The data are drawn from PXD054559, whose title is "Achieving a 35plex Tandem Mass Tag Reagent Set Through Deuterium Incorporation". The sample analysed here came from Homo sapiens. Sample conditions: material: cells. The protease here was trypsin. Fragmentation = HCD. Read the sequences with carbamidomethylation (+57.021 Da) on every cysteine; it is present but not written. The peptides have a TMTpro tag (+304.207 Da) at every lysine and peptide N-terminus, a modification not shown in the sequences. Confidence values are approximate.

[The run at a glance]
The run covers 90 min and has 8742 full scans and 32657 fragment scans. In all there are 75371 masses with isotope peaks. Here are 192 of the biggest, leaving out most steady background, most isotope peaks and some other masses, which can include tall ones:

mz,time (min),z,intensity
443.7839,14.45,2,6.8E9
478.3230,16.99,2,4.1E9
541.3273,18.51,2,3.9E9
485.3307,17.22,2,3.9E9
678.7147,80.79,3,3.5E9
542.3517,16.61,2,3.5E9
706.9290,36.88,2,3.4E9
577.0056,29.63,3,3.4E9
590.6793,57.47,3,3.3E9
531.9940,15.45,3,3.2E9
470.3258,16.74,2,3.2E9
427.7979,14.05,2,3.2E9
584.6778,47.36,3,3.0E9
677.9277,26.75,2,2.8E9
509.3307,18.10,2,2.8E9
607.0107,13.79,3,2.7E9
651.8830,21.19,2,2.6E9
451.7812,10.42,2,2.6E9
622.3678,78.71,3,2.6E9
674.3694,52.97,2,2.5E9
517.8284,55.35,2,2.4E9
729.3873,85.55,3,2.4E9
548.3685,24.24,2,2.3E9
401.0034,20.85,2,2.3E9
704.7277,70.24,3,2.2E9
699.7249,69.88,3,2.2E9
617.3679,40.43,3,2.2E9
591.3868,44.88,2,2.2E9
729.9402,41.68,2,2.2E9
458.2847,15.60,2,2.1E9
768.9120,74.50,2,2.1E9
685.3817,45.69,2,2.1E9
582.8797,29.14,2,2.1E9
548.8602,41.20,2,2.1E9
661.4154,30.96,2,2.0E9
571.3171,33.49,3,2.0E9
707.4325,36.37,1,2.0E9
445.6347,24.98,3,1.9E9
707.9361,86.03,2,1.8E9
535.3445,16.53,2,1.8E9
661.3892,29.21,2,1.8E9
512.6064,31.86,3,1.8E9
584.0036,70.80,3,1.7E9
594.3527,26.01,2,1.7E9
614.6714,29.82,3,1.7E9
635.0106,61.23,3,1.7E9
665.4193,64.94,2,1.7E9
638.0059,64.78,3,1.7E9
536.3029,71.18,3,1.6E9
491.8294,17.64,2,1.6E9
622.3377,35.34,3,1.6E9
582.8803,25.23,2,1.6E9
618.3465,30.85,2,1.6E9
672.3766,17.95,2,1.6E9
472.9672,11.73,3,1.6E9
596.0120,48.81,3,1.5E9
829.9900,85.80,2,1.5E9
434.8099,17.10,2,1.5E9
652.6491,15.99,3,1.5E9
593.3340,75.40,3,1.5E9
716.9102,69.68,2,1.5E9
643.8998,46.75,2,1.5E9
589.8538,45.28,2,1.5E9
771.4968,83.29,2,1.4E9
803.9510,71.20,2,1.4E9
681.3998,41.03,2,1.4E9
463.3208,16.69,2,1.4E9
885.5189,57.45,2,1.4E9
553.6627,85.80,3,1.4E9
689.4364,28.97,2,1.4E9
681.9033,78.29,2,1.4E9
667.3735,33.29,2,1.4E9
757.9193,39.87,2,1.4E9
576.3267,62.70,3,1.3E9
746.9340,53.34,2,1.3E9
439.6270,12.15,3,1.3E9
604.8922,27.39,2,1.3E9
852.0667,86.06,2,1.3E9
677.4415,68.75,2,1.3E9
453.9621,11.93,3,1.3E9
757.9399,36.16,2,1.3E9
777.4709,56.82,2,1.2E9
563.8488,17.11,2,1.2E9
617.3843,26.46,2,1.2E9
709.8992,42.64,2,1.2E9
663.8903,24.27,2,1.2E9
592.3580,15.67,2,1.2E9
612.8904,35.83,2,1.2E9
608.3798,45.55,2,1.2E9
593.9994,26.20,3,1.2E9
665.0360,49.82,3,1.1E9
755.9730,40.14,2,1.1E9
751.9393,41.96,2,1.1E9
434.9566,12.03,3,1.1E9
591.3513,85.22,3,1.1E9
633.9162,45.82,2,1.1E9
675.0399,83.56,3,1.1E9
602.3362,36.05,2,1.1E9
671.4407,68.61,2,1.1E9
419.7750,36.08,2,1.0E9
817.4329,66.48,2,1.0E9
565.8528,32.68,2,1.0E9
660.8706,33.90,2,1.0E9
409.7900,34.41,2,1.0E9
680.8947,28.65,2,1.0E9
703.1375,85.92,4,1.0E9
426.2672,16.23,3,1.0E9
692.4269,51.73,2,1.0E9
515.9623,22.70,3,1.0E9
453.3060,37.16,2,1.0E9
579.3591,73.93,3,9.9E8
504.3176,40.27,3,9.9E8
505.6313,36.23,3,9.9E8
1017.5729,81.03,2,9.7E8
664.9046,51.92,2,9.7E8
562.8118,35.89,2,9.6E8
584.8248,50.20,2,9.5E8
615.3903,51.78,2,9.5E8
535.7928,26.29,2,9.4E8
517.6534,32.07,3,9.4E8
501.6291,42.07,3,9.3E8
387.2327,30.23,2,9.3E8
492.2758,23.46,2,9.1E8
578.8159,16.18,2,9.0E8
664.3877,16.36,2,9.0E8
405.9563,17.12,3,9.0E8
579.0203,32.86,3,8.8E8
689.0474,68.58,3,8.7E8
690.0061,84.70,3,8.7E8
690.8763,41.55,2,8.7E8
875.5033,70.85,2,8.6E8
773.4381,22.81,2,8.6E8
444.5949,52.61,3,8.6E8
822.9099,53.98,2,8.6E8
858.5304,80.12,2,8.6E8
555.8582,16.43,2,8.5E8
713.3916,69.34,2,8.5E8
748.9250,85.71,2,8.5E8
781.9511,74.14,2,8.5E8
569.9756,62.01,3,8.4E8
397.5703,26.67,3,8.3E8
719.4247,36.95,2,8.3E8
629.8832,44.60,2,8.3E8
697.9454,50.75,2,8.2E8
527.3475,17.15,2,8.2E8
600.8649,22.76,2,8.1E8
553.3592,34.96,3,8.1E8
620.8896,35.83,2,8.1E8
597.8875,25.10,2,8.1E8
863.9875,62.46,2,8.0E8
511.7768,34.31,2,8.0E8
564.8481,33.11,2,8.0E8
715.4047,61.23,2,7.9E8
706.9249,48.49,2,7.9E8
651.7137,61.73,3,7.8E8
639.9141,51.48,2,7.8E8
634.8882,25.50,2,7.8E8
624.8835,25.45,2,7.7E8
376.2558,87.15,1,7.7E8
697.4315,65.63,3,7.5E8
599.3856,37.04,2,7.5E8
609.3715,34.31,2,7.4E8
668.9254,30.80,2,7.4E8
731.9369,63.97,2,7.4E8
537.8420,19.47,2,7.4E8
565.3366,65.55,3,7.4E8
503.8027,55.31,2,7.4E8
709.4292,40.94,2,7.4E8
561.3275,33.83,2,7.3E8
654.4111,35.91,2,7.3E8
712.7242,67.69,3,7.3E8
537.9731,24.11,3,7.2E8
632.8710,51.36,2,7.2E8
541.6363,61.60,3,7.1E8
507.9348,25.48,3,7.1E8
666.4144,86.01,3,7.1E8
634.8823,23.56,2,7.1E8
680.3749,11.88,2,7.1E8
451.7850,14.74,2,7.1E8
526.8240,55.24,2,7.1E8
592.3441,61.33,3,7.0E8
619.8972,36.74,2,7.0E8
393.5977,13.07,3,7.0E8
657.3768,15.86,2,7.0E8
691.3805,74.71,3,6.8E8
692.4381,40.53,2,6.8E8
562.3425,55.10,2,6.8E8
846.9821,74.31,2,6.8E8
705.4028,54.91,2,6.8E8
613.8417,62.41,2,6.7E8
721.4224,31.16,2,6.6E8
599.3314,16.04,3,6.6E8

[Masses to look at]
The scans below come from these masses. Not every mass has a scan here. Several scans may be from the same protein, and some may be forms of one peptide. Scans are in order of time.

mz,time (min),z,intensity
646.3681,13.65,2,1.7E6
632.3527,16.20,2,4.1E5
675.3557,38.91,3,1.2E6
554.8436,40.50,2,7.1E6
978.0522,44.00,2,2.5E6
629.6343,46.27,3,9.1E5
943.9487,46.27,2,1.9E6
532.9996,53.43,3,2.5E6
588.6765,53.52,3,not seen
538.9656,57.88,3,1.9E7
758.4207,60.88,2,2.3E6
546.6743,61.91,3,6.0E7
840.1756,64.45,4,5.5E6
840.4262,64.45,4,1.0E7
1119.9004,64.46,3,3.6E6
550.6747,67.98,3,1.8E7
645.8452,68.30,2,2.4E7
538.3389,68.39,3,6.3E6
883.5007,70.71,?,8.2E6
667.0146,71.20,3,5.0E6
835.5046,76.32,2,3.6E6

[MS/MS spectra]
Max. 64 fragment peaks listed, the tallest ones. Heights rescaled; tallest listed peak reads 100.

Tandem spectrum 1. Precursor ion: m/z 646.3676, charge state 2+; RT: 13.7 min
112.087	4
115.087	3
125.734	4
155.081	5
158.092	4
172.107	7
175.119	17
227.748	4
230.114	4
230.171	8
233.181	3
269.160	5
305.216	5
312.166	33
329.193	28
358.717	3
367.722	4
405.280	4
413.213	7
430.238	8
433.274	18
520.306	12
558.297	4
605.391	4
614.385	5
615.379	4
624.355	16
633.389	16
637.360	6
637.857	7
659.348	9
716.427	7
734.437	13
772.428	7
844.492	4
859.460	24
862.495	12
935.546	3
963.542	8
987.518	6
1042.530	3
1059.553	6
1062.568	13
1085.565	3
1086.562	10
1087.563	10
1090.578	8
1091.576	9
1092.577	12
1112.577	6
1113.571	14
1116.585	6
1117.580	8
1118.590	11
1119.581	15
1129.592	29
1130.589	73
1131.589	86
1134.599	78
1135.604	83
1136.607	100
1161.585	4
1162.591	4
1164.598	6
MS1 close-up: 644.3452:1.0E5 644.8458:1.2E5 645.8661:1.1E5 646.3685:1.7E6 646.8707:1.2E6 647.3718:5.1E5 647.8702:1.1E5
Rank 1: QSLTQTPGR 99%
Ion assignments: 112.087 [Imm-R-17] | 158.092 [y1-17] | 175.119 [y1] | 305.216 [tag ion] | 312.166 [y3-17] | 329.193 [y3] | 405.280 [a1] | 413.213 [y4-17] | 430.238 [y4] | 433.274 [b1] | 520.306 [b2] | 558.297 [y5] | 605.391 [a3] | 615.379 [b3-18] | 633.389 [b3] | 637.360 [prec-18^2+] | 637.857 [prec-17^2+] | 659.348 [y6] | 716.427 [b4-18] | 734.437 [b4] | 772.428 [y7] | 844.492 [b5-18] | 859.460 [y8] | 862.495 [b5] | 935.546 [a6] | 963.542 [b6]

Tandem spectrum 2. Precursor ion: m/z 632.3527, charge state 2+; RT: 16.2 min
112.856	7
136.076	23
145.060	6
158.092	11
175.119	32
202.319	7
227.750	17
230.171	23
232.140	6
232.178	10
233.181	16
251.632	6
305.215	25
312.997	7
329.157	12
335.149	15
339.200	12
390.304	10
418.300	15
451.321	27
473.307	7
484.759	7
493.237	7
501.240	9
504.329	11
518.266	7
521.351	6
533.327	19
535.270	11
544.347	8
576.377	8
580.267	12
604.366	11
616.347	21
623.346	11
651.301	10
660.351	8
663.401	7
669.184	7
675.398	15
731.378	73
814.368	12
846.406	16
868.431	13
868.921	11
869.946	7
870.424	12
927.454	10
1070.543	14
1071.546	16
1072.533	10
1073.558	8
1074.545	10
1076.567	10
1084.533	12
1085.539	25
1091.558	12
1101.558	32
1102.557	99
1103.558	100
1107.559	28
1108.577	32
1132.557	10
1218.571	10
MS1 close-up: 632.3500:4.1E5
Rank 1: LDAAATANGR 95%
Ion assignments: 158.092 [y1-17] | 175.119 [y1] | 232.140 [y2] | 305.215 [tag ion] | 329.157 [y3-17] | 390.304 [a1] | 418.300 [b1] | 501.240 [y5-17] | 518.266 [y5] | 533.327 [b2] | 576.377 [a3] | 604.366 [b3] | 623.346 [prec-18^2+] | 660.351 [y7] | 675.398 [b4] | 731.378 [y8] | 846.406 [y9]

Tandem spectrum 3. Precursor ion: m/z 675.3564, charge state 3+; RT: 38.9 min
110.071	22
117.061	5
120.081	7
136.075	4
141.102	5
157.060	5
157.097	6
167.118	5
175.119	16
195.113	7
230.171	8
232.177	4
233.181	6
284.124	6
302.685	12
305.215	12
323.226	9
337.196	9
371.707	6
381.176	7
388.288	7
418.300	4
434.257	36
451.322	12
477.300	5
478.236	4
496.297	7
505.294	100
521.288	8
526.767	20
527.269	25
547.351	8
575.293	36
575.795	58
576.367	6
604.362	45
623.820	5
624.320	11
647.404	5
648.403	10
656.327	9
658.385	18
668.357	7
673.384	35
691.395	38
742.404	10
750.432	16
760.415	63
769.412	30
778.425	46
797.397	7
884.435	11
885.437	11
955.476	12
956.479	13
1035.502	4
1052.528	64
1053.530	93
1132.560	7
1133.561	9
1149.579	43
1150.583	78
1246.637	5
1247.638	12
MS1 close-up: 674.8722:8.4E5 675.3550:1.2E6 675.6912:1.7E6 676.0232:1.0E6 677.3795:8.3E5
Rank 1: EAVSSPPPADLCHALR 99%
Ion assignments: 110.071 [Imm-H] | 167.118 [internal PP-28] | 175.119 [y1] | 195.113 [internal PP] | 284.124 [internal PAD] | 305.215 [tag ion] | 381.176 [internal PPAD] | 434.257 [b1] | 477.300 [a2] | 496.297 [y4] | 505.294 [b2] | 526.767 [y9^2+] | 527.269 [y9^2+ M+1] | 575.293 [y10^2+] | 576.367 [a3] | 604.362 [b3] | 623.820 [y11^2+] | 656.327 [y5] | 673.384 [b4-18] | 691.395 [b4] | 750.432 [a5] | 760.415 [b5-18] | 769.412 [y6] | 778.425 [b5] | 884.435 [y7] | 885.437 [y7 M+1] | 955.476 [y8] | 956.479 [y8 M+1] | 1035.502 [y9-17] | 1052.528 [y9] | 1132.560 [y10-17] | 1133.561 [y10-17 M+1] | 1149.579 [y10] | 1246.637 [y11]

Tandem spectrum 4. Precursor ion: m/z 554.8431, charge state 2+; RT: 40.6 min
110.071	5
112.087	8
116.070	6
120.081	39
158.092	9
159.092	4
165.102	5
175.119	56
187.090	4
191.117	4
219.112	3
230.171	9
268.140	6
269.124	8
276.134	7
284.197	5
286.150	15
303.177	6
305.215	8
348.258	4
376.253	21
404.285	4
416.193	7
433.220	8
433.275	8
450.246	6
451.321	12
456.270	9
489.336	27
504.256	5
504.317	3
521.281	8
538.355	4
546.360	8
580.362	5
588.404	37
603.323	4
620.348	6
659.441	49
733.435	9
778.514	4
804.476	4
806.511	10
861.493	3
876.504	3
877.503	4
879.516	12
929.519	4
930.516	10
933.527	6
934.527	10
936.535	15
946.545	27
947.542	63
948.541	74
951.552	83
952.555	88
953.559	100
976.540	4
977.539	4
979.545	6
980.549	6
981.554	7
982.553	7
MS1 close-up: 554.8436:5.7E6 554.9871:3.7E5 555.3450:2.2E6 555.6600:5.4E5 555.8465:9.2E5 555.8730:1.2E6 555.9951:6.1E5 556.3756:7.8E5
Rank 1: ALVAFQR 99%
Ion assignments: 112.087 [Imm-R-17] | 120.081 [Imm-F] | 158.092 [y1-17] | 175.119 [y1] | 284.197 [internal LVA] | 286.150 [y2-17] | 303.177 [y2] | 305.215 [tag ion] | 348.258 [a1] | 376.253 [b1] | 433.220 [y3-17] | 450.246 [y3] | 489.336 [b2] | 504.256 [y4-17] | 521.281 [y4] | 588.404 [b3] | 603.323 [y5-17] | 620.348 [y5] | 659.441 [b4] | 733.435 [y6] | 778.514 [a5] | 806.511 [b5]

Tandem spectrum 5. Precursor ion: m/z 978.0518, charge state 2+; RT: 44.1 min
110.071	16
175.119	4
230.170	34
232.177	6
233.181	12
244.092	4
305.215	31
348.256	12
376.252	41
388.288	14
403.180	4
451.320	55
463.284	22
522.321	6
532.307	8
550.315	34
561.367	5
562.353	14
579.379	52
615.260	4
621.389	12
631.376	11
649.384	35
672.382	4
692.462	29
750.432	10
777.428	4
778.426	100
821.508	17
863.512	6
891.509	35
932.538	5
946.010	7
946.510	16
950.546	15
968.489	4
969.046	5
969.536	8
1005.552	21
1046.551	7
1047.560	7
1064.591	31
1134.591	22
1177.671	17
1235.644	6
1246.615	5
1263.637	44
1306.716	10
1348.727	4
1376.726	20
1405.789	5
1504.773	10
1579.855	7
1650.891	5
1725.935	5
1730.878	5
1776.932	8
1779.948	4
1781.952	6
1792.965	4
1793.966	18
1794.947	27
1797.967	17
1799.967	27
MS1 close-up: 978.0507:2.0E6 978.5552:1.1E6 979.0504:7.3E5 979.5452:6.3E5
Rank 1: ASSVEINEEIQK 99%
Ion assignments: 244.092 [internal NE] | 305.215 [tag ion] | 348.256 [a1] | 376.252 [b1] | 403.180 [internal SSVE] | 451.320 [y1] | 463.284 [b2] | 522.321 [a3] | 532.307 [b3-18] | 550.315 [b3] | 561.367 [y2-18] | 562.353 [y2-17] | 579.379 [y2] | 621.389 [a4] | 631.376 [b4-18] | 649.384 [b4] | 692.462 [y3] | 750.432 [a5] | 778.426 [b5] | 821.508 [y4] | 863.512 [a6] | 891.509 [b6] | 932.538 [y5-18] | 950.546 [y5] | 969.046 [prec-18^2+] | 969.536 [prec-17^2+] | 1005.552 [b7] | 1047.560 [y6-17] | 1064.591 [y6] | 1134.591 [b8] | 1177.671 [y7] | 1235.644 [a9] | 1246.615 [b9-17] | 1263.637 [b9] | 1306.716 [y8] | 1348.727 [a10] | 1376.726 [b10] | 1405.789 [y9] | 1504.773 [b11] | 1579.855 [y11]

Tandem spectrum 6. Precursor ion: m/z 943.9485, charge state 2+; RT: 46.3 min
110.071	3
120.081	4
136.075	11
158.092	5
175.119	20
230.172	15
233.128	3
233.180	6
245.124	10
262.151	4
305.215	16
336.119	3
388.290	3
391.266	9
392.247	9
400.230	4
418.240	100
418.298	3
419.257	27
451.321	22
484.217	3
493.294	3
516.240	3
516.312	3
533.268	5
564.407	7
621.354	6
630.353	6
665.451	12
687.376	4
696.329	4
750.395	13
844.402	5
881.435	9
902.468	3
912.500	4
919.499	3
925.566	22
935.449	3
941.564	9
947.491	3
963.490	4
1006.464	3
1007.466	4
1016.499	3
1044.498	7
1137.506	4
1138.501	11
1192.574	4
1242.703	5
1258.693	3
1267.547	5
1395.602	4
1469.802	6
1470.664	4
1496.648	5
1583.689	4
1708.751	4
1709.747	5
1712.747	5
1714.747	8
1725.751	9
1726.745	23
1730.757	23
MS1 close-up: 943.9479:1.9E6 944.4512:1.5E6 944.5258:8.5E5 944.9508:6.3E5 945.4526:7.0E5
Rank 1: STQEMYFYDGVSR 99%
Ion assignments: 120.081 [Imm-F] | 136.075 [Imm-Y] | 158.092 [y1-17] | 175.119 [y1] | 245.124 [y2-17] | 262.151 [y2] | 305.215 [tag ion] | 336.119 [internal YDG] | 392.247 [b1] | 400.230 [y4-18] | 418.240 [y4] | 493.294 [b2] | 516.240 [y5-17] | 533.268 [y5] | 621.354 [b3] | 696.329 [y6] | 750.395 [b4] | 881.435 [b5] | 1006.464 [y8] | 1007.466 [y8 M+1] | 1016.499 [a6] | 1044.498 [b6] | 1137.506 [y9]

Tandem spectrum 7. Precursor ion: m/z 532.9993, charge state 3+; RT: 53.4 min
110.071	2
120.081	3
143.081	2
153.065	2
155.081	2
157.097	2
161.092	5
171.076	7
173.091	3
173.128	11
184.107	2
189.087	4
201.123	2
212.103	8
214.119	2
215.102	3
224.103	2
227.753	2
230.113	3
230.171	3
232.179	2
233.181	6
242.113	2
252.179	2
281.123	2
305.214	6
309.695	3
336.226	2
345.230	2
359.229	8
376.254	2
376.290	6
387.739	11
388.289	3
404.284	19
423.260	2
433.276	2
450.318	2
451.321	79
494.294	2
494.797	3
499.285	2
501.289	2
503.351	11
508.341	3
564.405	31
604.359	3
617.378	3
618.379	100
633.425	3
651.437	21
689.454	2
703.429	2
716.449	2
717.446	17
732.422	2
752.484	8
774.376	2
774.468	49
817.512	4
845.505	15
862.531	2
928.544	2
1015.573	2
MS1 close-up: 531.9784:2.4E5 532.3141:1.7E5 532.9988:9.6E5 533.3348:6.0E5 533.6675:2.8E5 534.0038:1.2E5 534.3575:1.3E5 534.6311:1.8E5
Rank 1: VVDVGATSLK 99%
Ion assignments: 155.081 [internal AT-18] | 157.097 [internal VG] | 161.092 [internal TS-28] | 171.076 [internal TS-18] | 173.091 [internal AT] | 173.128 [internal SL-28] | 189.087 [internal TS] | 201.123 [internal SL] | 212.103 [internal GAT-18] | 215.102 [internal VD] | 230.113 [internal GAT] | 305.214 [tag ion] | 376.290 [a1] | 404.284 [b1] | 451.321 [y1] | 503.351 [b2] | 564.405 [y2] | 618.379 [b3] | 633.425 [y3-18] | 651.437 [y3] | 689.454 [a4] | 717.446 [b4] | 752.484 [y4] | 774.468 [b5] | 817.512 [a6] | 845.505 [b6] | 862.531 [y6-18] | 928.544 [b7-18] | 1015.573 [b8-18]

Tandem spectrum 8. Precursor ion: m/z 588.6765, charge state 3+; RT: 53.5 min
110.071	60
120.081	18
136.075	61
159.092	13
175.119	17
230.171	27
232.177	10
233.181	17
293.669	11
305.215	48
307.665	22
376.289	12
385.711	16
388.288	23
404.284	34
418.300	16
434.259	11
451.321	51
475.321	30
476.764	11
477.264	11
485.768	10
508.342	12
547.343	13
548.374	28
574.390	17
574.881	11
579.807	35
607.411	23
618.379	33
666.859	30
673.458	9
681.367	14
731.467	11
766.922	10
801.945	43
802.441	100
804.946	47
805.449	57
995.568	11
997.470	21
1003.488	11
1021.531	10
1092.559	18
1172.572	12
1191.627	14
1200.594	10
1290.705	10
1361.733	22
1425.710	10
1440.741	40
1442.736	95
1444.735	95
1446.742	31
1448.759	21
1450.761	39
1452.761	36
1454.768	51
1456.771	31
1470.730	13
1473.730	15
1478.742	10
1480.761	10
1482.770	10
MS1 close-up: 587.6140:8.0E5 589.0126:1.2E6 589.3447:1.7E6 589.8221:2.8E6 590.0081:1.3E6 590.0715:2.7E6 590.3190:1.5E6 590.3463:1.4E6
Rank 1: no confident match

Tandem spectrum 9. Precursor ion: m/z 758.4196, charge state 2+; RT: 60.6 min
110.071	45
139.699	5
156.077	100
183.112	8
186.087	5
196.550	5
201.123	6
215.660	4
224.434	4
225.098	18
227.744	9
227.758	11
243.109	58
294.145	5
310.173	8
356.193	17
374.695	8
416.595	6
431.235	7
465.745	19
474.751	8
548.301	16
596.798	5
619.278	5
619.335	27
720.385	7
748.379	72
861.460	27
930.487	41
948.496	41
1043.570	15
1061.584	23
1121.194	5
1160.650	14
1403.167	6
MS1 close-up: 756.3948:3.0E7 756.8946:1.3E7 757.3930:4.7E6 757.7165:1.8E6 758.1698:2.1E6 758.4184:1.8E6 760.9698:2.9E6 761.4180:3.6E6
Rank 1: NEAELSLVLSH 99%
Ion assignments: 110.071 [Imm-H] | 156.077 [y1] | 183.112 [internal LS-18] | 201.123 [internal LS] | 225.098 [y2-18] | 243.109 [y2] | 356.193 [y3] | 548.301 [b2] | 619.335 [b3] | 720.385 [a4] | 748.379 [b4] | 861.460 [b5] | 930.487 [b6-18] | 948.496 [b6] | 1043.570 [b7-18] | 1061.584 [b7] | 1160.650 [b8]

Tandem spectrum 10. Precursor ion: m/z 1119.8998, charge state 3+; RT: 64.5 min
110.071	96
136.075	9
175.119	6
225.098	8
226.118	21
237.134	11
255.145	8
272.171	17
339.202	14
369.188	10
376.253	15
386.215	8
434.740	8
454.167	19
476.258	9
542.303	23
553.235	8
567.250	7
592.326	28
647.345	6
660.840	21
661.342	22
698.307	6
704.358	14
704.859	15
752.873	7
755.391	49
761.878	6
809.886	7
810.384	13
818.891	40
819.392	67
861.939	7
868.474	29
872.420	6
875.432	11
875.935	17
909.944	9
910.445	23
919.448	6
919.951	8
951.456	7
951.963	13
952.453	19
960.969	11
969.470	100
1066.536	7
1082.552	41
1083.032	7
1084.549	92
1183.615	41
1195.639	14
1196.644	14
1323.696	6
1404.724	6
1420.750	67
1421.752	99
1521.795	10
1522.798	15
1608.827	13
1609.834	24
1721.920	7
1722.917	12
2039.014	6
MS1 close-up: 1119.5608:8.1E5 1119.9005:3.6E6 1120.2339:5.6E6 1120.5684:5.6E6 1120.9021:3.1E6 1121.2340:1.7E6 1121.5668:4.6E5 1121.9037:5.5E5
Rank 1: ASEYITDVHSNDLSTPQILPSNEGVNPR 99%
Ion assignments: 110.071 [Imm-H] | 136.075 [Imm-Y] | 175.119 [y1] | 225.098 [internal HS] | 226.118 [internal PQ] | 237.134 [internal VH] | 255.145 [y2-17] | 272.171 [y2] | 339.202 [internal PQI] | 369.188 [y3-17] | 376.253 [b1] | 386.215 [y3] | 454.167 [internal HSND] | 542.303 [y5] | 592.326 [b3] | 660.840 [b9^2+] | 661.342 [b9^2+ M+1] | 704.358 [b10^2+] | 704.859 [b10^2+ M+1] | 752.873 [b11-17^2+] | 755.391 [b4] | 809.886 [b12-18^2+] | 810.384 [b12-17^2+] | 818.891 [b12^2+] | 819.392 [b12^2+ M+1] | 868.474 [b5] | 872.420 [y8] | 875.432 [b13^2+] | 875.935 [b13^2+ M+1] | 909.944 [b14-18^2+] | 910.445 [b14-17^2+] | 951.456 [y9-18] | 952.453 [y9-17] | 960.969 [b15-17^2+] | 969.470 [y9] | 1066.536 [b7-18] | 1082.552 [y10] | 1084.549 [b7] | 1183.615 [b8] | 1195.639 [y11] | 1196.644 [y11 M+1] | 1323.696 [y12] | 1420.750 [y13] | 1421.752 [y13 M+1] | 1521.795 [y14] | 1522.798 [y14 M+1] | 1608.827 [y15] | 1609.834 [y15 M+1] | 1721.920 [y16] | 1722.917 [y16 M+1]

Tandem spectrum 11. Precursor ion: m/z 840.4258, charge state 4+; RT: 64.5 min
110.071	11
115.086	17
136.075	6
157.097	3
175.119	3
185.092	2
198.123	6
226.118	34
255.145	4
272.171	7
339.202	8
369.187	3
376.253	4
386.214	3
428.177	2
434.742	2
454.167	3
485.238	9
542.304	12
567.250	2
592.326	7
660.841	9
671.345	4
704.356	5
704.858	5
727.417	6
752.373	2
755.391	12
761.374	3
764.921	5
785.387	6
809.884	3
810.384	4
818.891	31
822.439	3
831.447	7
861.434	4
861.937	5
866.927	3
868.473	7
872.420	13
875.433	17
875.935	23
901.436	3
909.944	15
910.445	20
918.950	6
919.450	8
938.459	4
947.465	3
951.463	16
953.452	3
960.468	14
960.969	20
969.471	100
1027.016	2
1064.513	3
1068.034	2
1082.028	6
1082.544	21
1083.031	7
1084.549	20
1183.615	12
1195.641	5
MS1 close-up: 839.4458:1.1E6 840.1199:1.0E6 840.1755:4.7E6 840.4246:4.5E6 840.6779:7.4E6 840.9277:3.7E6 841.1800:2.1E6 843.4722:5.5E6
Rank 1: ASEYITDVHSNDLSTPQILPSNEGVNPR isolated at M+1 95%
Ion assignments: 110.071 [Imm-H] | 136.075 [Imm-Y] | 157.097 [internal GV] | 175.119 [y1] | 185.092 [internal PS] | 198.123 [internal PQ-28] | 226.118 [internal PQ] | 255.145 [y2-17] | 272.171 [y2] | 339.202 [internal PQI] | 369.187 [y3-17] | 376.253 [b1] | 386.214 [y3] | 428.177 [internal PSNE] | 454.167 [internal HSND] | 485.238 [y9^2+] | 542.304 [y5] | 592.326 [b3] | 660.841 [b9^2+] | 671.345 [y6] | 704.356 [b10^2+] | 704.858 [b10^2+ M+1] | 752.373 [b11-18^2+] | 755.391 [b4] | 761.374 [b11^2+] | 785.387 [y7] | 809.884 [b12-18^2+] | 810.384 [b12-17^2+] | 818.891 [b12^2+] | 866.927 [b13-17^2+] | 868.473 [b5] | 872.420 [y8] | 875.433 [b13^2+] | 875.935 [b13^2+ M+1] | 909.944 [b14-18^2+] | 910.445 [b14-18^2+ M+1] | 918.950 [b14^2+] | 919.450 [b14^2+ M+1] | 951.463 [y9-18] | 960.468 [b15-18^2+] | 960.969 [b15-18^2+ M+1] | 969.471 [y9] | 1082.028 [b17^2+] | 1084.549 [b7] | 1183.615 [b8] | 1195.641 [y11]

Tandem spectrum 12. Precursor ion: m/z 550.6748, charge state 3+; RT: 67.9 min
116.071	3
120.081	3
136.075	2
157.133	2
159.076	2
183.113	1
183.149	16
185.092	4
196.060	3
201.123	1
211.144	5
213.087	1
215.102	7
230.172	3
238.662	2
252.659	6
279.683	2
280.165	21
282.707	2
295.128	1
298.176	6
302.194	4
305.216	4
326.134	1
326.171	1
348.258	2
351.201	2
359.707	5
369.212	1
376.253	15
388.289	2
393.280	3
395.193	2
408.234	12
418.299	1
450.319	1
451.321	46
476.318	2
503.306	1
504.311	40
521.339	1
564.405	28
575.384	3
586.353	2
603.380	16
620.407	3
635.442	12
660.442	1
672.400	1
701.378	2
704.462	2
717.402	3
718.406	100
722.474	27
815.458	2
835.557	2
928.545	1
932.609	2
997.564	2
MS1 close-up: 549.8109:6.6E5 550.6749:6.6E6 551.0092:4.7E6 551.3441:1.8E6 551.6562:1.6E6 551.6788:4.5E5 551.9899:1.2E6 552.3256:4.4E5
Rank 1: AQVDPLSALK 99%
Ion assignments: 159.076 [internal SA] | 183.113 [internal LS-18] | 183.149 [internal PL-28] | 185.092 [internal DP-28] | 201.123 [internal LS] | 211.144 [internal PL] | 213.087 [internal DP] | 215.102 [internal VD] | 280.165 [internal PLS-18] | 282.707 [y2^2+] | 298.176 [internal PLS] | 305.216 [tag ion] | 326.171 [internal DPL] | 348.258 [a1] | 369.212 [internal PLSA] | 376.253 [b1] | 451.321 [y1] | 476.318 [a2] | 504.311 [b2] | 564.405 [y2] | 575.384 [a3] | 586.353 [b3-17] | 603.380 [b3] | 635.442 [y3] | 701.378 [b4-17] | 704.462 [y4-18] | 718.406 [b4] | 722.474 [y4] | 815.458 [b5] | 835.557 [y5] | 928.545 [b6] | 932.609 [y6] | 997.564 [b7-18]

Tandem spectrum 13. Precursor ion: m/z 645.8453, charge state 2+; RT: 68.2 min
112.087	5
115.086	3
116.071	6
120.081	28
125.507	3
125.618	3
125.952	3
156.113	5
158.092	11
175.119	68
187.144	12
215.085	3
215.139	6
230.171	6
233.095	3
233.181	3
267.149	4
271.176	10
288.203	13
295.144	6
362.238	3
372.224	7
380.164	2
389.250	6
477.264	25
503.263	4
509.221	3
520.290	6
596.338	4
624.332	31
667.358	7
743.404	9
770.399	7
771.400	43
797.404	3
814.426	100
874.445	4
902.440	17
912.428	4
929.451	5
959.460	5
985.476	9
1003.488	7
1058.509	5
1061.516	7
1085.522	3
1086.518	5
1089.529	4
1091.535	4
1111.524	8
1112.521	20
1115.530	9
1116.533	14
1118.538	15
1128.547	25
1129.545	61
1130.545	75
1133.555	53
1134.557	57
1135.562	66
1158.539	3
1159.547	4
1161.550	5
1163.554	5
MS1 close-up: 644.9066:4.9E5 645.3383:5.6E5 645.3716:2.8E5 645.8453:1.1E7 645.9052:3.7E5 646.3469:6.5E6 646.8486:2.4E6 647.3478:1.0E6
Rank 1: GDFFMTLR 99%
Ion assignments: 112.087 [Imm-R-17] | 120.081 [Imm-F] | 158.092 [y1-17] | 175.119 [y1] | 187.144 [internal TL-28] | 215.085 [internal MT-18] | 215.139 [internal TL] | 233.095 [internal MT] | 267.149 [internal FF-28] | 271.176 [y2-17] | 288.203 [y2] | 295.144 [internal FF] | 362.238 [b1] | 372.224 [y3-17] | 380.164 [internal FMT] | 389.250 [y3] | 477.264 [b2] | 503.263 [y4-17] | 520.290 [y4] | 596.338 [a3] | 624.332 [b3] | 667.358 [y5] | 743.404 [a4] | 771.400 [b4] | 797.404 [y6-17] | 814.426 [y6] | 874.445 [a5] | 902.440 [b5] | 912.428 [y7-17] | 929.451 [y7] | 985.476 [b6-18] | 1003.488 [b6]

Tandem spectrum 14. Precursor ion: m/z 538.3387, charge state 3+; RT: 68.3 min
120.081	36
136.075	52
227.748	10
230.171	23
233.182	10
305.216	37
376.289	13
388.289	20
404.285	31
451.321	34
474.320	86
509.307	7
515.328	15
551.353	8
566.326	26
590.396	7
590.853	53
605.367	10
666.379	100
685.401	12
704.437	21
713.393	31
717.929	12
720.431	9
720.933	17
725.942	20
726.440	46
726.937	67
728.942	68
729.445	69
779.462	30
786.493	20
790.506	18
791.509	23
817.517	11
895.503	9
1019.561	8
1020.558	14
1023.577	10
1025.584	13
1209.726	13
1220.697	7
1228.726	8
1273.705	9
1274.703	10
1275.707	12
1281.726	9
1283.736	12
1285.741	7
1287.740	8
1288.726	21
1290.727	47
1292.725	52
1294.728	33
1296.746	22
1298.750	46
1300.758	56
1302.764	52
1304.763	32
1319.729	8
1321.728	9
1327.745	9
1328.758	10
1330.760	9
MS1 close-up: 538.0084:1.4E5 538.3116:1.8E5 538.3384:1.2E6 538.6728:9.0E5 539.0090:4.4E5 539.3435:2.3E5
Rank 1: VFDLLNRK 99%
Ion assignments: 120.081 [Imm-F] | 305.216 [tag ion] | 376.289 [a1] | 404.285 [b1] | 451.321 [y1] | 474.320 [y5^2+] | 551.353 [b2] | 590.396 [y2-17] | 605.367 [y7^2+] | 666.379 [b3] | 704.437 [y3-17] | 779.462 [b4] | 817.517 [y4-17] | 1209.726 [y7]

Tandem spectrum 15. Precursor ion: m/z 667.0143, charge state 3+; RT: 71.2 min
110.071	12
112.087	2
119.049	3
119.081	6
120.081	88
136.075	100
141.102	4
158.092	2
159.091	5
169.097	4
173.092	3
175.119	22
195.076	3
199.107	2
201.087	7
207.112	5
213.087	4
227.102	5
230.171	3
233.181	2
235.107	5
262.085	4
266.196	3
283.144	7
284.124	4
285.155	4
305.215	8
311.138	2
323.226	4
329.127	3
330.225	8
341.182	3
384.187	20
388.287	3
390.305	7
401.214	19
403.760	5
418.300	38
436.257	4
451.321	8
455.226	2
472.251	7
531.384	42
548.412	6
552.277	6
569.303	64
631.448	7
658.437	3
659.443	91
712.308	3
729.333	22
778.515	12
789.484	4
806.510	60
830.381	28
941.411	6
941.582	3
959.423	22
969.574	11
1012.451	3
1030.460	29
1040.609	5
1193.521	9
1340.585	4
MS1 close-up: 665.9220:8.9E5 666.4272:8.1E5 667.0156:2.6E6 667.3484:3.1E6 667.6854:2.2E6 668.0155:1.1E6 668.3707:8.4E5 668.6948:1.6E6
Rank 1: LLQFYAETCPAPER 99%
Ion assignments: 112.087 [Imm-R-17] | 120.081 [Imm-F] | 136.075 [Imm-Y] | 141.102 [internal PA-28] | 158.092 [y1-17] | 169.097 [internal PA] | 173.092 [internal AE-28] | 175.119 [y1] | 199.107 [internal PE-28] | 201.087 [internal AE] | 207.112 [internal YA-28] | 227.102 [internal PE] | 235.107 [internal YA] | 262.085 [internal TC] | 283.144 [internal FY-28] | 285.155 [y5^2+] | 305.215 [tag ion] | 311.138 [internal FY] | 329.127 [internal CPA] | 384.187 [y3-17] | 390.305 [a1] | 401.214 [y3] | 418.300 [b1] | 455.226 [y4-17] | 472.251 [y4] | 531.384 [b2] | 552.277 [y5-17] | 569.303 [y5] | 631.448 [a3] | 659.443 [b3] | 712.308 [y6-17] | 729.333 [y6] | 778.515 [a4] | 789.484 [b4-17] | 806.510 [b4] | 830.381 [y7] | 941.411 [y8-18] | 941.582 [a5] | 959.423 [y8] | 969.574 [b5] | 1012.451 [y9-18] | 1030.460 [y9] | 1040.609 [b6] | 1193.521 [y10] | 1340.585 [y11]

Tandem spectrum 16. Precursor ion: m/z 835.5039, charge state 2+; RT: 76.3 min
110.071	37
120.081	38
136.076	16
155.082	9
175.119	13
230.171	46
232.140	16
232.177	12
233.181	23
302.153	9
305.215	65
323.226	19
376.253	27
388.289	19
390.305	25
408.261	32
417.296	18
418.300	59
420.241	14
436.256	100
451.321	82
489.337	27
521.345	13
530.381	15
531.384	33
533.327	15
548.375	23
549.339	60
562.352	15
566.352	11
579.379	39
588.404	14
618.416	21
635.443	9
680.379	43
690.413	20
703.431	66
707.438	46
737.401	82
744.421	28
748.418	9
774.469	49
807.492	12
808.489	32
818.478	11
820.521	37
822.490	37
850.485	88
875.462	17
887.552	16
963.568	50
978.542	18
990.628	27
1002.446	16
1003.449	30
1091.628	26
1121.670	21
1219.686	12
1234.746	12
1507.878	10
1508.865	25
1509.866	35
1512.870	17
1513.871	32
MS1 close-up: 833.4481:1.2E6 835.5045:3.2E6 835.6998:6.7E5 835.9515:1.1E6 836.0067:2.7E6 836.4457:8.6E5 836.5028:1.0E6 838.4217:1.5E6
Rank 1: MIMGIIQQK 99%
Ion assignments: 302.153 [internal IMG] | 305.215 [tag ion] | 408.261 [a1] | 436.256 [b1] | 451.321 [y1] | 521.345 [a2] | 549.339 [b2] | 562.352 [y2-17] | 579.379 [y2] | 680.379 [b3] | 690.413 [y3-17] | 707.438 [y3] | 737.401 [b4] | 820.521 [y4] | 822.490 [a5] | 850.485 [b5] | 963.568 [b6] | 990.628 [y6] | 1091.628 [b7] | 1121.670 [y7] | 1219.686 [b8] | 1234.746 [y8]

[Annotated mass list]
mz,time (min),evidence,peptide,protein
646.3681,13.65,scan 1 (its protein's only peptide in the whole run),QSLTQTPGR,ARHGAP19 (rests on one peptide)
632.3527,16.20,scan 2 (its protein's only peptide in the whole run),LDAAATANGR,ZNF827 (rests on one peptide)
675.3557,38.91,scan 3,EAVSSPPPADLCHALR,EEF1B2
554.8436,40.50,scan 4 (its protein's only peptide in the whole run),ALVAFQR,SIX5 (rests on one peptide)
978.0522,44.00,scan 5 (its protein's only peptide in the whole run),ASSVEINEEIQK,HS6ST2 (rests on one peptide)
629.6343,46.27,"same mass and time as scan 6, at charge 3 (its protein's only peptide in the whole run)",STQEMYFYDGVSR,ERICH1 (rests on one peptide)
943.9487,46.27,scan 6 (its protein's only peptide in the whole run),STQEMYFYDGVSR,ERICH1 (rests on one peptide)
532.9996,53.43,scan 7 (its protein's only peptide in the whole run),VVDVGATSLK,RAB17 (rests on one peptide)
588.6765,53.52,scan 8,unlabelled,-
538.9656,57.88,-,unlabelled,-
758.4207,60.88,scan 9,NEAELSLVLSH,VPS16
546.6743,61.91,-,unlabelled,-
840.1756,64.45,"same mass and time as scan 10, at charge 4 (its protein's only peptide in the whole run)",ASEYITDVHSNDLSTPQILPSNEGVNPR,USP33 (rests on one peptide)
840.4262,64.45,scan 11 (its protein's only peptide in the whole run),ASEYITDVHSNDLSTPQILPSNEGVNPR isolated at M+1,USP33 (rests on one peptide)
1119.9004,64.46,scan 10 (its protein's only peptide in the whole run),ASEYITDVHSNDLSTPQILPSNEGVNPR,USP33 (rests on one peptide)
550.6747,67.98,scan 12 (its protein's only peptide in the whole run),AQVDPLSALK,MKLN1 (rests on one peptide)
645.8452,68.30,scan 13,GDFFMTLR,VPS16
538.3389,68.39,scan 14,VFDLLNRK,KIF2A
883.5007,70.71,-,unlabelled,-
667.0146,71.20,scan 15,LLQFYAETCPAPER,MYO1C
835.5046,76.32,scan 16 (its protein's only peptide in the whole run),MIMGIIQQK,SEC24D (rests on one peptide)

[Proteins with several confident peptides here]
- Scans 9 and 13: 2 peptides of Vacuolar protein sorting-associated protein 16 homolog (VPS16, Q9H269). These scans cover residues 588-595 and 806-816 of its 839 residues.